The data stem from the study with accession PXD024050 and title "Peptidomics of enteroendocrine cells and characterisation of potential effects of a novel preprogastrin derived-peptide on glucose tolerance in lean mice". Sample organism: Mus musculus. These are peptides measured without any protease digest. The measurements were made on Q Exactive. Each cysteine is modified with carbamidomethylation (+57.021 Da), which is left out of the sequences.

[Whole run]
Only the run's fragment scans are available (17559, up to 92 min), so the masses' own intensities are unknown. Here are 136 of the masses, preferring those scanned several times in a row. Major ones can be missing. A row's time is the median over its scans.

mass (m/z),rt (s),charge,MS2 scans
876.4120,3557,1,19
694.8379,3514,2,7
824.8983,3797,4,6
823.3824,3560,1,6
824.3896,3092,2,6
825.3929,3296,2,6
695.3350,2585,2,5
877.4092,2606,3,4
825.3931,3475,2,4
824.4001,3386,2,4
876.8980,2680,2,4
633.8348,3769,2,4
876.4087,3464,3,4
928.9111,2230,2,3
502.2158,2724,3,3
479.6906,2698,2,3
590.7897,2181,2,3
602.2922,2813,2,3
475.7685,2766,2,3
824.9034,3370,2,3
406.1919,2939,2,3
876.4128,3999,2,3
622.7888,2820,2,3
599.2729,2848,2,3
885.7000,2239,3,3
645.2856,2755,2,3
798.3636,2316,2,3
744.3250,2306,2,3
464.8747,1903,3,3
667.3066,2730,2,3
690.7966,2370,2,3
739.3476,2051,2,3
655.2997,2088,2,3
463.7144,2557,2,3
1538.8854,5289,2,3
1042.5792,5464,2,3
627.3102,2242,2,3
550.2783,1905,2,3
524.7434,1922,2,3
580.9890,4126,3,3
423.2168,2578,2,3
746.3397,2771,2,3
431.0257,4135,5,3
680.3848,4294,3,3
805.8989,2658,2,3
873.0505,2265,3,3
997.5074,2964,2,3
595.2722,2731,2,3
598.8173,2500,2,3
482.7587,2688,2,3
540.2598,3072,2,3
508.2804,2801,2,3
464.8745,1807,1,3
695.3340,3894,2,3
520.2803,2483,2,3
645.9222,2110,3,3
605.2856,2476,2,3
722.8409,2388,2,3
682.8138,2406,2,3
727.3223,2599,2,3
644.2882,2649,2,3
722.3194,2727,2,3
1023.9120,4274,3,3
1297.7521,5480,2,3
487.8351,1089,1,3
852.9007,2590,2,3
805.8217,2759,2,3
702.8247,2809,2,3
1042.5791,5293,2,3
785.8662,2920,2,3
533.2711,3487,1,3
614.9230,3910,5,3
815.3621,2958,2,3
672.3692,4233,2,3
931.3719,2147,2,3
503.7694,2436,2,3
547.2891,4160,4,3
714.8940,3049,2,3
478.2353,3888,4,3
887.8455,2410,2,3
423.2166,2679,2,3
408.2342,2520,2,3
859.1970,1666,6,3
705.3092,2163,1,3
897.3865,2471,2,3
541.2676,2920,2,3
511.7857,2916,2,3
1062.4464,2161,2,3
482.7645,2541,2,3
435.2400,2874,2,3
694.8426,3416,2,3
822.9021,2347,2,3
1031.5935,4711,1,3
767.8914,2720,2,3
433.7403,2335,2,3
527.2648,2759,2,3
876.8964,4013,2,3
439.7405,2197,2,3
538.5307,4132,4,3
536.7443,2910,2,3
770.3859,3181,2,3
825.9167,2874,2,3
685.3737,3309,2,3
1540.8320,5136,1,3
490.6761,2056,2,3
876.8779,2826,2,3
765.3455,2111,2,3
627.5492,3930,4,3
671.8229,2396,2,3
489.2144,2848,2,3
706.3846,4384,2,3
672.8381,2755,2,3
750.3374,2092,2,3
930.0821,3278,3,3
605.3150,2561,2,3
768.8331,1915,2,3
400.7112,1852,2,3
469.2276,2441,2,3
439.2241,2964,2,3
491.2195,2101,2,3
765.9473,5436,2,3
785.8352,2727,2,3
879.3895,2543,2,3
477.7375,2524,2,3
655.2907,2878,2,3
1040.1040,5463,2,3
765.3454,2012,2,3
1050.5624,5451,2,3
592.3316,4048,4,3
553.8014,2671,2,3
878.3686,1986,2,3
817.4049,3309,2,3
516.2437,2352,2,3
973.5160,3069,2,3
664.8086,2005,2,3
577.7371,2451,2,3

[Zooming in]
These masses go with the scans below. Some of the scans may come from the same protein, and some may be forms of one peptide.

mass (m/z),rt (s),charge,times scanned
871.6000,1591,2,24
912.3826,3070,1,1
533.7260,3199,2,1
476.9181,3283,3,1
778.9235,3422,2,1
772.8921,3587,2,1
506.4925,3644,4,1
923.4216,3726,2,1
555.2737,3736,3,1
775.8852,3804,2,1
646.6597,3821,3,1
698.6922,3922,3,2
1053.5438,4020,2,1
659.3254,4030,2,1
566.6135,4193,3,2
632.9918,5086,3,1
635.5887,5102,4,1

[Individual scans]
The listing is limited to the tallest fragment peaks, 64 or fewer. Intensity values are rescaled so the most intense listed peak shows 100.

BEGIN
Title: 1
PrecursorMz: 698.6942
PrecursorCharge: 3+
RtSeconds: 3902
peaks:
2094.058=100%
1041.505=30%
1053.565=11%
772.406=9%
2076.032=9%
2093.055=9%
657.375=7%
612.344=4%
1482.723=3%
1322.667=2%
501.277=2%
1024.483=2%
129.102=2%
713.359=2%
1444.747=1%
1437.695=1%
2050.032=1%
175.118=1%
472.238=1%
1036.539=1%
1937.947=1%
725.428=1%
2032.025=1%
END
Matched peaks:
175.12 → y1 +R
501.28 → y5
657.38 → y6 +R
772.41 → y7 +D
1041.51 → y10 +GPD
1482.72 → y14
1937.95 → y18
612.34 → b5
725.43 → b6 +L
1053.57 → b9 +VND
1322.67 → b12 +GPD
1437.70 → b13 +D
1024.48 → y10-NH3
1036.54 → b9-NH3
2094.06 → prec
Candidate peptides:
1. RVLQDLVNDGPDDRPAGTR: high, 90%
From: PDZ and LIM domain protein 3 (Pdlim3, O70209)

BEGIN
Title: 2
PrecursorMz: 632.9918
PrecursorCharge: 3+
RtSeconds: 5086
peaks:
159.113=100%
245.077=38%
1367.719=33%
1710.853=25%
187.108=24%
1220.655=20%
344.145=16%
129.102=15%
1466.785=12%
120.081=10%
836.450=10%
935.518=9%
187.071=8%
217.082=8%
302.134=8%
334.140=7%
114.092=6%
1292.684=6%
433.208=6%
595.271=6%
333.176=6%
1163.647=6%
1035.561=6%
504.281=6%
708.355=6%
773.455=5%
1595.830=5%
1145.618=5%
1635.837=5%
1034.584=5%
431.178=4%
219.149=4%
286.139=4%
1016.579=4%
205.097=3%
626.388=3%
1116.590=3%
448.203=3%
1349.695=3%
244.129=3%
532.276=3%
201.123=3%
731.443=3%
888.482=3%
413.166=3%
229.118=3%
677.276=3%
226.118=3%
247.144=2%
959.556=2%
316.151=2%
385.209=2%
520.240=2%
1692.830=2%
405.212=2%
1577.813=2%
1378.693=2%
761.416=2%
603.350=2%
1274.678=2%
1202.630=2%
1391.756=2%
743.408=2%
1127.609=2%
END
Matched peaks:
333.18 → y3 +KEG
448.20 → y4 +D
595.27 → y5 +F
708.36 → y6 +I
836.45 → y7 +K
935.52 → y8 +V
1034.58 → y9 +V
1220.66 → y11 +GE
1367.72 → y12 +F
1466.79 → y13 +V
1595.83 → y14 +E
1710.85 → y15 +D
187.11 → b2 +SV
302.13 → b3 +D
431.18 → b4 +E
187.07 → y2-H2O
316.15 → y3-NH3
1016.58 → y9-H2O
1145.62 → y10-H2O
1202.63 → y11-H2O
1577.81 → y14-H2O
413.17 → b4-H2O
159.11 → a2
201.12 → int. EV-CO
205.10 → int. FG
217.08 → int. DE-CO
219.15 → int. VF-CO
229.12 → int. EV
244.13 → int. DK
245.08 → int. DE
247.14 → int. VF
286.14 → int. GEV
334.14 → int. FGE
344.15 → int. VDE
385.21 → int. GEVV
433.21 → int. EVFG
504.28 → int. KIFD
520.24 → int. FDKE
120.08 → imm F
Candidate peptides:
1. SVDEVFGEVVKIFDKEG: very high, 99%
From: UMP-CMP kinase (Cmpk1, Q9DBP5)

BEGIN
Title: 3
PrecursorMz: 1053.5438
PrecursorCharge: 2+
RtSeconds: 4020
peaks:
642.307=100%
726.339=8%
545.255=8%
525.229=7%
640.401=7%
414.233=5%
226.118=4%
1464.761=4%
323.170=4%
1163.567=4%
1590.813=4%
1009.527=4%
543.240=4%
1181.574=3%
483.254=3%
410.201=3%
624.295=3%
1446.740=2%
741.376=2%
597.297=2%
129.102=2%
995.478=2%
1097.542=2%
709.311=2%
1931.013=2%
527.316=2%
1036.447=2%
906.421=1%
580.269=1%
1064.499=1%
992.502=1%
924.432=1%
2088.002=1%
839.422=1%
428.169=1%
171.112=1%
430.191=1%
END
Matched peaks:
545.26 → y5
642.31 → y6 +P
741.38 → y7 +V
1097.54 → y11
171.11 → b2 +GL
1009.53 → b10
1464.76 → b15
430.19 → y4-H2O
624.30 → y6-H2O
992.50 → b10-NH3
1446.74 → b15-H2O
226.12 → int. PQ
323.17 → int. PPQ
410.20 → int. PPQS
483.25 → int. PGSLQ
525.23 → int. PPQSD
597.30 → int. PGSLQN
Candidate peptides:
1. GLIPGSLQNEPTASVPPQSDV: high, 90%
From: PDZ and LIM domain protein 3 (Pdlim3, O70209)

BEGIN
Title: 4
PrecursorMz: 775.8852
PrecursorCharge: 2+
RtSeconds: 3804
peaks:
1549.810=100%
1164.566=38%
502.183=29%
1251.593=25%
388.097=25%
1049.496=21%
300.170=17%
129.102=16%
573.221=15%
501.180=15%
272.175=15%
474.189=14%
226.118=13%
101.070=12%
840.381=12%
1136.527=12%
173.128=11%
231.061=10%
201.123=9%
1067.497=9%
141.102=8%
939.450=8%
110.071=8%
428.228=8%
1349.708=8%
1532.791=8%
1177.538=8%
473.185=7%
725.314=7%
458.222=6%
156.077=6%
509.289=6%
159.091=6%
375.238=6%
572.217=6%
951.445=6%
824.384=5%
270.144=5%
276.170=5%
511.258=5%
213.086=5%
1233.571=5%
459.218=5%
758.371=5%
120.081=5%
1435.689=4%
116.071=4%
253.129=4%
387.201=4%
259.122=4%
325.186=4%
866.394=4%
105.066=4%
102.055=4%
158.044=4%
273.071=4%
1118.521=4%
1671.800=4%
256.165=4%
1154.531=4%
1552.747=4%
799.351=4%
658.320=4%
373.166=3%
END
Matched peaks:
116.07 → y1 +P
253.13 → y2 +H
509.29 → y5 +GKA
840.38 → y8 +SED
939.45 → y9 +V
1067.50 → y10 +Q
1164.57 → y11 +P
1251.59 → y12 +S
300.17 → b2 +LW
387.20 → b3 +S
1435.69 → b13
1049.50 → y10-H2O
1233.57 → y12-H2O
272.18 → a2
325.19 → int. PQV
101.07 → imm Q
102.06 → imm E
110.07 → imm H
159.09 → imm W
Candidate peptides:
1. LWSPQVSEDGKAHP: very high, 99%
From: PDZ and LIM domain protein 3 (Pdlim3, O70209)

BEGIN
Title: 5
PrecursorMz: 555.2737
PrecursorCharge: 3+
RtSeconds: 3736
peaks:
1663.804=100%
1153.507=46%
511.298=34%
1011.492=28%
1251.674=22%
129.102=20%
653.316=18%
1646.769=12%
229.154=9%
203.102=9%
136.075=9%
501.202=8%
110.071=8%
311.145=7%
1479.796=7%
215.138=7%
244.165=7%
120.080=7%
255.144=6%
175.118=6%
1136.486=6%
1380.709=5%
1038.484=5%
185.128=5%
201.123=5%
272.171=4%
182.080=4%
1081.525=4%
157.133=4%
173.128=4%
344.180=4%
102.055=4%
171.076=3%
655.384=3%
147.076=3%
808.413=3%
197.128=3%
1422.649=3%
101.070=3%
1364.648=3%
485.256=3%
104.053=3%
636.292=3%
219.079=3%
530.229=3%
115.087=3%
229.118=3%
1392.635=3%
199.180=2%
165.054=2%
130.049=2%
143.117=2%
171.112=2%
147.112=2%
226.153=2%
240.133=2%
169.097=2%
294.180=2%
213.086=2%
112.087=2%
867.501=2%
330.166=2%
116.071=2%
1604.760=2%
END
Matched peaks:
175.12 → y1 +R
272.17 → y2 +P
511.30 → y5 +PAA
1011.49 → y9
653.32 → b5
1038.48 → b8 +NRD
1153.51 → b9 +D
1392.64 → b12 +PAA
255.14 → y2-NH3
636.29 → b5-NH3
1136.49 → b9-NH3
1364.65 → a12
1663.80 → prec
240.13 → int. PAA
501.20 → int. DNRD
104.05 → imm M
110.07 → imm H
112.09 → imm R-NH3
Candidate peptides:
1. RMLHDNRDDPAAPR: high, 90%
From: PDZ and LIM domain protein 3 (Pdlim3, O70209)

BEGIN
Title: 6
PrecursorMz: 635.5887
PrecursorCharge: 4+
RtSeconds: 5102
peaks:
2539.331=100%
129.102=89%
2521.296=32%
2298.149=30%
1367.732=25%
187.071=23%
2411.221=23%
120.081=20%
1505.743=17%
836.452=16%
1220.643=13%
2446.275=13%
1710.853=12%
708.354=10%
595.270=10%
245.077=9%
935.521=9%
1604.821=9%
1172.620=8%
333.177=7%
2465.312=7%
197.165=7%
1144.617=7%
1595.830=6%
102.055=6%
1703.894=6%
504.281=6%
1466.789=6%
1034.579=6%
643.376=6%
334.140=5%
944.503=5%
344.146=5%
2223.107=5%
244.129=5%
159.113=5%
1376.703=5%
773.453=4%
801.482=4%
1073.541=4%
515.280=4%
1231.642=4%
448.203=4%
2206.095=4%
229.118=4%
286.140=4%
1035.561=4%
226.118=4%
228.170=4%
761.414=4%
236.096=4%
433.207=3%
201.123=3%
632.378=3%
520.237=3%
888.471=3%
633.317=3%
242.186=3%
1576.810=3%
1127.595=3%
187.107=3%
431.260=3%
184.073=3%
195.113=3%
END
Compared with scan 2, the neutral mass is about 642.37 Da heavier. The peaks in common include scan 2's y7, y8, y9, y11, y12, y13, y14 and y15. Shifted by that mass: that scan's b3 to 944.50 (b9 here), b4 to 1073.54 (b10 here).
Matched peaks:
333.18 → y3 +KEG
448.20 → y4 +D
595.27 → y5 +F
708.35 → y6 +I
836.45 → y7 +K
935.52 → y8 +V
1034.58 → y9 +V
1220.64 → y11 +GE
1367.73 → y12 +F
1466.79 → y13 +V
1595.83 → y14 +E
1710.85 → y15 +D
2298.15 → y21
2411.22 → y22 +I
242.19 → b2 +KI
515.28 → b5 +DAS
643.38 → b6 +K
944.50 → b9 +SVD
1073.54 → b10 +E
1172.62 → b11 +V
1376.70 → b13 +FG
1505.74 → b14 +E
1604.82 → b15 +V
1703.89 → b16 +V
187.07 → y2-H2O
2446.28 → b22-H2O
1144.62 → a11
1576.81 → a15
2539.33 → prec
159.11 → int. SV-CO
187.11 → int. SV
201.12 → int. ID-CO
228.17 → int. VK
229.12 → int. ID
244.13 → int. DK
245.08 → int. DE
286.14 → int. GEV
334.14 → int. FGE
344.15 → int. VDE
433.21 → int. EVFG
504.28 → int. KIFD
520.24 → int. FDKE
102.06 → imm E
120.08 → imm F
Candidate peptides:
1. KIDASKSVDEVFGEVVKIFDKEG: very high, 99%
From: UMP-CMP kinase (Cmpk1, Q9DBP5)

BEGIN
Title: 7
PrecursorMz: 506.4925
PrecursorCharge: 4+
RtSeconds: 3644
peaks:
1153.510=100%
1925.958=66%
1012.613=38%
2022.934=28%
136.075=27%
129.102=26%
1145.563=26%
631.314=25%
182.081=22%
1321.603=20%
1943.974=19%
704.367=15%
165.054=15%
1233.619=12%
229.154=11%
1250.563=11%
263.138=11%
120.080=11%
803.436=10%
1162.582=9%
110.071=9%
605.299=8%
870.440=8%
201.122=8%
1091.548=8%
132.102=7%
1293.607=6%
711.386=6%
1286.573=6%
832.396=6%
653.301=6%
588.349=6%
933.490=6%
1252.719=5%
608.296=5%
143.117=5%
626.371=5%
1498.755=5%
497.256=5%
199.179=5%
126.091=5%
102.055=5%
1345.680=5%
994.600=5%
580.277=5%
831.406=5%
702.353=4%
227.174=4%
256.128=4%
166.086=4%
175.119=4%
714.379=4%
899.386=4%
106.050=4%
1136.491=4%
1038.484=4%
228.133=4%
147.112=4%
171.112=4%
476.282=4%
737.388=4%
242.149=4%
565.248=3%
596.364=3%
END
Compared with scan 5, this peptide measures about 359.14 Da heavier. The peaks in common include that scan's b8 and b9. Moved by the same mass: that scan's y2 to 631.31 (y6 here), y5 to 870.44 (y9 here).
Matched peaks:
106.05 → y1 +S
631.31 → y6
702.35 → y7 +A
870.44 → y9 +PA
201.12 → b3^2 +RML
1038.48 → b8
1153.51 → b9 +D
1250.56 → b10 +P
1321.60 → b11 +A
1136.49 → b9-NH3
1293.61 → a11
2022.93 → prec
110.07 → imm H
Candidate peptides:
1. RMLHDNRDDPAAPRQSGS: high, 90%
From: PDZ and LIM domain protein 3 (Pdlim3, O70209)

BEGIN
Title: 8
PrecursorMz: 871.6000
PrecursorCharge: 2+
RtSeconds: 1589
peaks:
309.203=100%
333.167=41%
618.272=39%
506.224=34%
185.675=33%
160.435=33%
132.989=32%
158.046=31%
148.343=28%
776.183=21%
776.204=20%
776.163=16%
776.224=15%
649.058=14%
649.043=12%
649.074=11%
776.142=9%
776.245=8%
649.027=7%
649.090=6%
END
Matched peaks: nothing assigned
Candidate peptides: unassigned

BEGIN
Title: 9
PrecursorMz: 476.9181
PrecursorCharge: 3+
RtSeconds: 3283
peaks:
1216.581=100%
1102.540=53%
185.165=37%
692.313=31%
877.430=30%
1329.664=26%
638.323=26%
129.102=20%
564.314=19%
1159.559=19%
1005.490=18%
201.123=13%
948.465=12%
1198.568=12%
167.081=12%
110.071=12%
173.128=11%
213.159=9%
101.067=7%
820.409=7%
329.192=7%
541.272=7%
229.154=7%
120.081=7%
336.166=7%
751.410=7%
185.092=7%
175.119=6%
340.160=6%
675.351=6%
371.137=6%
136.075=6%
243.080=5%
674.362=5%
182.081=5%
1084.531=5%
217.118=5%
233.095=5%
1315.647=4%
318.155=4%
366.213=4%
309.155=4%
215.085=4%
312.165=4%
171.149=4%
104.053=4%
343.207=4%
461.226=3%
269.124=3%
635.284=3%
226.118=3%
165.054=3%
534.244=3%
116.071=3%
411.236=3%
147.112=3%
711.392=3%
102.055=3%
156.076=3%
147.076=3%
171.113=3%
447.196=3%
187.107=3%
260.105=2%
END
Matched peaks:
175.12 → y1 +R
534.24 → y4 +QCA
692.31 → y6 +GT
820.41 → y7 +K
877.43 → y8 +G
948.47 → y9 +A
1005.49 → y10 +G
1102.54 → y11 +P
1159.56 → y12 +G
1216.58 → y13 +G
1329.66 → y14 +L
213.16 → b2 +VL
1084.53 → y11-H2O
1198.57 → y13-H2O
185.17 → a2
171.11 → int. LG
226.12 → int. PGA
269.12 → int. GGPG
411.24 → int. PGAGK
Candidate peptides:
1. VLGGPGAGKGTQCAR: very high, 99%
From: UMP-CMP kinase (Cmpk1, Q9DBP5)

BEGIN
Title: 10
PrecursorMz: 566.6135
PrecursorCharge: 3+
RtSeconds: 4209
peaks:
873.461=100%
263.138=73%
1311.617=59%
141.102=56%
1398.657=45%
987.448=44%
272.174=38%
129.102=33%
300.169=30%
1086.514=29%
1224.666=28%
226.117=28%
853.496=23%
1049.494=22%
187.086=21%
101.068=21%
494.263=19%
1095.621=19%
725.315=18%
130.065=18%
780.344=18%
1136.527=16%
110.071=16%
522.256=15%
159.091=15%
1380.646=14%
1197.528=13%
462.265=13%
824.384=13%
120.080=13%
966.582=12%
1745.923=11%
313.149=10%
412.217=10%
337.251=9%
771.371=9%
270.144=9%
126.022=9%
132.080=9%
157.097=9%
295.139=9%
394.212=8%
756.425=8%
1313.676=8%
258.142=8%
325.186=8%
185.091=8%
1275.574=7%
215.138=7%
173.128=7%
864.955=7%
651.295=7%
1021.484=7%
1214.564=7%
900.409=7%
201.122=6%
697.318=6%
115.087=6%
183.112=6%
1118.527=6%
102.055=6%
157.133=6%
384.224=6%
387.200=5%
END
Against scan 4, the neutral mass is about 147.06 Da heavier. Shared peaks include scan 4's b2 and b3. Shifted by that mass: that scan's y1 to 263.14 (y2 here), y8 to 987.45 (y9 here), y9 to 1086.51 (y10 here), y10 to 1214.56 (y11 here), y11 to 1311.62 (y12 here).
Matched peaks:
263.14 → y2 +PF
771.37 → y7
900.41 → y8 +E
987.45 → y9 +S
1086.51 → y10 +V
1214.56 → y11 +Q
1311.62 → y12 +P
1398.66 → y13 +S
300.17 → b2 +LW
387.20 → b3 +S
1380.65 → y13-H2O
272.17 → a2
295.14 → int. SPQ-H2O
313.15 → int. SPQ
325.19 → int. PQV
412.22 → int. SPQV
102.06 → imm E
110.07 → imm H
120.08 → imm F
159.09 → imm W
Candidate peptides:
1. LWSPQVSEDGKAHPF: very high, 99%
From: PDZ and LIM domain protein 3 (Pdlim3, O70209)

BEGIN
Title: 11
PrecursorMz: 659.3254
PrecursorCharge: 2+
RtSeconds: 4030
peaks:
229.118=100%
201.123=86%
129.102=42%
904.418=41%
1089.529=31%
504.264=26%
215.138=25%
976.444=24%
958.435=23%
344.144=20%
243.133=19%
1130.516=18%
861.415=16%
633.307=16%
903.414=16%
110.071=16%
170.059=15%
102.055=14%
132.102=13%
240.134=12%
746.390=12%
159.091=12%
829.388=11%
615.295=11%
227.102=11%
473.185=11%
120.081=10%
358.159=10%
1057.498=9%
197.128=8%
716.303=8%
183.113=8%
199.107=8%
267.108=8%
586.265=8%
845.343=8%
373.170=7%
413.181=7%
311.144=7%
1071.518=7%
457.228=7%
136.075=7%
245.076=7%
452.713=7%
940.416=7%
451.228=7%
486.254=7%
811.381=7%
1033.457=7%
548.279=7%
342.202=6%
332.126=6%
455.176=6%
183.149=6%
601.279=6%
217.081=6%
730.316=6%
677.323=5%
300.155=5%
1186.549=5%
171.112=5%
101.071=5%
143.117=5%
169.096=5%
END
Matched peaks:
132.10 → y1 +L
504.26 → y4 +KDE
633.31 → y5 +E
746.39 → y6 +L
861.42 → y7 +D
976.44 → y8 +D
1089.53 → y9 +L
229.12 → b2 +VE
342.20 → b3 +L
457.23 → b4 +D
1057.50 → b9
1186.55 → b10 +E
243.13 → y2-H2O
358.16 → y3-H2O
486.25 → y4-H2O
615.30 → y5-H2O
958.44 → y8-H2O
1071.52 → y9-H2O
601.28 → y10-NH3^2
201.12 → a2
217.08 → int. DE-CO
245.08 → int. DE
344.14 → int. LDD
373.17 → int. EKD
473.19 → int. ELDD
102.06 → imm E
Candidate peptides:
1. VELDDLEKDEL: very high, 99%
From: Protein disulfide-isomerase A6 (Pdia6, Q922R8)

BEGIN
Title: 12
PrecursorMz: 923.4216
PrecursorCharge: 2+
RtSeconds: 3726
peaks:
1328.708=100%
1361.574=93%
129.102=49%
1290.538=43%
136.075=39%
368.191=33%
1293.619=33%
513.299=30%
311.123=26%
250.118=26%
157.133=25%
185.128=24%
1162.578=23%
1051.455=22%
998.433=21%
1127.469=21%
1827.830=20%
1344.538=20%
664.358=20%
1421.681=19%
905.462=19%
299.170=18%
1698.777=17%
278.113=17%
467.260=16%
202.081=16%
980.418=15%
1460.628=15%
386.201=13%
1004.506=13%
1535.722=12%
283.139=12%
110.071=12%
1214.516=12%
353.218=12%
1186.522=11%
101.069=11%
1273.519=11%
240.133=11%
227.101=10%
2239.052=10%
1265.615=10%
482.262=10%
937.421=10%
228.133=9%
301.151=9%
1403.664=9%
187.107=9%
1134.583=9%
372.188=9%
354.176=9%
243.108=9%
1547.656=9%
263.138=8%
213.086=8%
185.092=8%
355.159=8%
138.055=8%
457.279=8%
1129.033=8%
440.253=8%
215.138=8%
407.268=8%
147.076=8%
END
Matched peaks:
311.12 → y2 +YE
998.43 → y8
1127.47 → y9 +E
1290.54 → y10 +Y
1361.57 → y11 +A
1460.63 → y12 +V
1547.66 → y13 +S
185.13 → b2 +AL
299.17 → b3 +N
386.20 → b4 +S
1004.51 → b9
1162.58 → b11 +SA
1293.62 → b12 +M
1421.68 → b13 +Q
1535.72 → b14 +N
1698.78 → b15 +Y
980.42 → y8-H2O
1273.52 → y10-NH3
1344.54 → y11-NH3
368.19 → b4-H2O
467.26 → b5-H2O
1403.66 → b13-H2O
157.13 → a2
1134.58 → a11
187.11 → int. SV
202.08 → int. NS
228.13 → int. LN
243.11 → int. QN
250.12 → int. NY-CO
278.11 → int. NY
283.14 → int. NSV-H2O
301.15 → int. NSV
372.19 → int. NSVA
101.07 → imm Q
136.08 → imm Y
Candidate peptides:
1. ALNSVAYERSAMQNYE: very high, 99%
From: Protachykinin-1 (Tac1, P41539)

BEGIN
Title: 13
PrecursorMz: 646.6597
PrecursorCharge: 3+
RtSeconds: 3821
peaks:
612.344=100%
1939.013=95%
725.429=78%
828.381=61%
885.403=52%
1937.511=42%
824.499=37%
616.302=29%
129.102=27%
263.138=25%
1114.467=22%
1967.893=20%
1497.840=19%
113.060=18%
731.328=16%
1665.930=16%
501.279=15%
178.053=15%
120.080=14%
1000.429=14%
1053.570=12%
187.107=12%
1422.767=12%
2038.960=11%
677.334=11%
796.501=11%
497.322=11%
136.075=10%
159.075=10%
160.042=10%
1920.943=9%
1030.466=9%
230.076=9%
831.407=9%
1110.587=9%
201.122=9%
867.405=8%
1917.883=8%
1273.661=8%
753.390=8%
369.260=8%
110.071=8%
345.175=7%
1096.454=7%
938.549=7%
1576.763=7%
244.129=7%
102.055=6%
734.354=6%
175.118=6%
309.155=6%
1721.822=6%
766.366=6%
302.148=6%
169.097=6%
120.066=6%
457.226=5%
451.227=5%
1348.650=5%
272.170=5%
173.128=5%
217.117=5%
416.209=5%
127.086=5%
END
Against scan 1, the neutral mass is about 156.10 Da lighter. Recurring here: that scan's b5, b6 and b9. Moved by the same mass: scan 1's y5 to 345.18 (y4 here), y6 to 501.28 (y5 here), y7 to 616.30 (y6 here), y10 to 885.40 (y9 here).
Matched peaks:
120.07 → y1 +T
345.18 → y4 +PAG
501.28 → y5 +R
616.30 → y6 +D
731.33 → y7 +D
828.38 → y8 +P
885.40 → y9 +G
1000.43 → y10 +D
1114.47 → y11 +N
369.26 → b3 +RVL
497.32 → b4 +Q
612.34 → b5 +D
725.43 → b6 +L
824.50 → b7 +V
1053.57 → b9 +ND
1110.59 → b10 +G
102.06 → y1-H2O
159.08 → y2-H2O
1096.45 → y11-H2O
120.08 → b2-NH3^2
1576.76 → b14-NH3
796.50 → a7
169.10 → int. PA
230.08 → int. ND
Candidate peptides:
1. RVLQDLVNDGPDDRPAGT: very high, 99%
From: PDZ and LIM domain protein 3 (Pdlim3, O70209)

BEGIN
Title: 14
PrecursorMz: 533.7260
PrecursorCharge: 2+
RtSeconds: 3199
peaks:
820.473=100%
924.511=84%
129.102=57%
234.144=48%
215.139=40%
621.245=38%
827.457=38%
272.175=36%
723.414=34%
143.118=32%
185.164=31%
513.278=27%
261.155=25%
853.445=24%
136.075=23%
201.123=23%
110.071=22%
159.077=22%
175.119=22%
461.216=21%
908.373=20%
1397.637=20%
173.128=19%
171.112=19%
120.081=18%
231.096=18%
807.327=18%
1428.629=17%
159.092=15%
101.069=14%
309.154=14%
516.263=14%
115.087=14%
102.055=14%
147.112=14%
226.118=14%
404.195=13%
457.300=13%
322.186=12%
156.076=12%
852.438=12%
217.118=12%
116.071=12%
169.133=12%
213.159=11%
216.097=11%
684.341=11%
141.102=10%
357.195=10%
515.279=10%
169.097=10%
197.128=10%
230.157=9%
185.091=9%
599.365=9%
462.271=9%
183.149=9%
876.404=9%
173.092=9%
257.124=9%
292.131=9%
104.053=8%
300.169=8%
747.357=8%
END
Matched peaks:
147.11 → y1 +K
404.20 → y3 +PC
461.22 → y4 +G
621.25 → y5 +C
807.33 → y6 +W
908.37 → y7 +T
159.08 → b2 +SA
129.10 → y1-H2O
159.09 → imm W
Candidate peptides:
1. SATWCGPCK: high, 90%
From: Thioredoxin (Txn, P10639)

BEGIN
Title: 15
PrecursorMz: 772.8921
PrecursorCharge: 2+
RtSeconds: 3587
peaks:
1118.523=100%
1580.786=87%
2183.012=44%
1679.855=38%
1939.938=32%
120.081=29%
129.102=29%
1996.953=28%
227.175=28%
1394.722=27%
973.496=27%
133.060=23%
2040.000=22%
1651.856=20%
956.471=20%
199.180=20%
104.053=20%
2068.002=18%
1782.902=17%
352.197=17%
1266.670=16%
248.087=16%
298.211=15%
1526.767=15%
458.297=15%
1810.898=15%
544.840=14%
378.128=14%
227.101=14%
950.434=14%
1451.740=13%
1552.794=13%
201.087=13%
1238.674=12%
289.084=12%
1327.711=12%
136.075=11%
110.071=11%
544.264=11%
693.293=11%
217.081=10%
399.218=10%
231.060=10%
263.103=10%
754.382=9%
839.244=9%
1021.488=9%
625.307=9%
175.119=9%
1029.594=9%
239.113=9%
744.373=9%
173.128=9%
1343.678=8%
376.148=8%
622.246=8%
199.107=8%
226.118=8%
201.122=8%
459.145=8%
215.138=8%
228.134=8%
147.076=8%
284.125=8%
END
Matched peaks:
693.29 → y6
950.43 → y9 +GSL
1118.52 → y11 +PA
227.18 → b2 +LL
298.21 → b3 +A
199.18 → a2
Candidate peptides:
1. LLAEPAGSLAGERTC: high, 90%
From: Inositol-tetrakisphosphate 1-kinase (Itpk1, Q8BYN3)

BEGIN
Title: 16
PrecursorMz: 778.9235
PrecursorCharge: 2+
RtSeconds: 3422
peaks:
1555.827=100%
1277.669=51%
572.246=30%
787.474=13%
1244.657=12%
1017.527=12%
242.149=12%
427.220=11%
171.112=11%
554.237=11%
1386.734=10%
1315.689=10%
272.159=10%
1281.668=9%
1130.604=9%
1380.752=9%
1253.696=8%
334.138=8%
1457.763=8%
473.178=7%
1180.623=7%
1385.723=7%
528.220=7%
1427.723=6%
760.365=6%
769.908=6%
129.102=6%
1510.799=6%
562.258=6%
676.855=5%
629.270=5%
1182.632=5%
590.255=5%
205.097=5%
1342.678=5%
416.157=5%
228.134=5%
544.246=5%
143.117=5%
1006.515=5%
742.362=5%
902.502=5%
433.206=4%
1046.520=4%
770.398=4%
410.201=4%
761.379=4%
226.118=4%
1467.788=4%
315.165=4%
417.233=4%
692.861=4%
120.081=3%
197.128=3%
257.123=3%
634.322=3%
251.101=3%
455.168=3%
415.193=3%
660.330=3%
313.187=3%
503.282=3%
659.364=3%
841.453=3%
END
Matched peaks:
503.28 → y5
787.47 → y7 +KR
902.50 → y8 +D
1017.53 → y9 +D
1130.60 → y10 +I
1244.66 → y11 +N
1315.69 → y12 +A
1386.73 → y13 +A
1457.76 → y14 +A
171.11 → b2 +VA
242.15 → b3 +A
313.19 → b4 +A
1380.75 → b13
1467.79 → b14 +S
410.20 → b5-NH3
143.12 → a2
769.91 → prec-H2O^2
770.40 → prec-NH3^2
257.12 → int. AAN
Candidate peptides:
1. VAAANIDDKRQVVSA: very high, 99%
From: PDZ and LIM domain protein 3 (Pdlim3, O70209)

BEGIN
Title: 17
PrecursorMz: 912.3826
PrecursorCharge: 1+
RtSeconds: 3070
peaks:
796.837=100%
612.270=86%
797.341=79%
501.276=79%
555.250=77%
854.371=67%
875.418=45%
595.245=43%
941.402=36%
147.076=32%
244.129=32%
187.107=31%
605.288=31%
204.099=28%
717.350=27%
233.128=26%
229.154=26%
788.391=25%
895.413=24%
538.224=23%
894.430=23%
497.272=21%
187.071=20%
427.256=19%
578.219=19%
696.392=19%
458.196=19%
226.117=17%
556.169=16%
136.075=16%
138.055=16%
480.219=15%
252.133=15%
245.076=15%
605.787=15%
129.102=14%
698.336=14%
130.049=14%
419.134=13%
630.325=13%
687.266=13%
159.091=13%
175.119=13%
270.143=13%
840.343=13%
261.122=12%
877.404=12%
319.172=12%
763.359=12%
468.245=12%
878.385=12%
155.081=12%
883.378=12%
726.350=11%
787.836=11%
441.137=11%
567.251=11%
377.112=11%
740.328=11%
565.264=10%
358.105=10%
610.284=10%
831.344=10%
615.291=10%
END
Matched peaks:
147.08 → y2 +GA
204.10 → y3 +G
155.08 → b2 +GP
538.22 → b7
595.25 → b8 +G
567.25 → a8
Candidate peptides:
1. GPGPGGDGGGGGA: high, 90%
From: T-cell leukemia homeobox protein 1 (Tlx1, P43345)

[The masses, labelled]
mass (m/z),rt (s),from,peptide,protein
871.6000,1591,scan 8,not assigned,-
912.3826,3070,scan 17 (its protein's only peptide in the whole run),GPGPGGDGGGGGA,Tlx1 (rests on one peptide)
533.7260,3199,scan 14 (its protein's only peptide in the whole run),SATWCGPCK,Txn (rests on one peptide)
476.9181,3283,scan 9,VLGGPGAGKGTQCAR,Cmpk1
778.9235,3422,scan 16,VAAANIDDKRQVVSA,Pdlim3
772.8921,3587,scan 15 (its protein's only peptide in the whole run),LLAEPAGSLAGERTC,Itpk1 (rests on one peptide)
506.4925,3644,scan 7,RMLHDNRDDPAAPRQSGS,Pdlim3
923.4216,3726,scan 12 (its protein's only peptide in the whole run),ALNSVAYERSAMQNYE,Tac1 (rests on one peptide)
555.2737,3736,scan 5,RMLHDNRDDPAAPR,Pdlim3
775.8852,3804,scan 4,LWSPQVSEDGKAHP,Pdlim3
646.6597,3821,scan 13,RVLQDLVNDGPDDRPAGT,Pdlim3
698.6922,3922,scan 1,RVLQDLVNDGPDDRPAGTR,Pdlim3
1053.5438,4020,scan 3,GLIPGSLQNEPTASVPPQSDV,Pdlim3
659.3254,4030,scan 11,VELDDLEKDEL,Pdia6
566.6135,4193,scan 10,LWSPQVSEDGKAHPF,Pdlim3
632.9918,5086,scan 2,SVDEVFGEVVKIFDKEG,Cmpk1
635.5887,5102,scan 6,KIDASKSVDEVFGEVVKIFDKEG,Cmpk1

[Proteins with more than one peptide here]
- Scans 1, 3, 4, 5, 7, 10, 13 and 16: 8 peptides of PDZ and LIM domain protein 3 (Pdlim3, O70209). These scans cover residues 87-101, 127-141, 165-185, 187-204 and 206-224 of its 316 residues.
- Scans 2, 6 and 9: 3 peptides of UMP-CMP kinase (Cmpk1, Q9DBP5). These scans cover residues 8-22 and 174-196 of its 196 residues.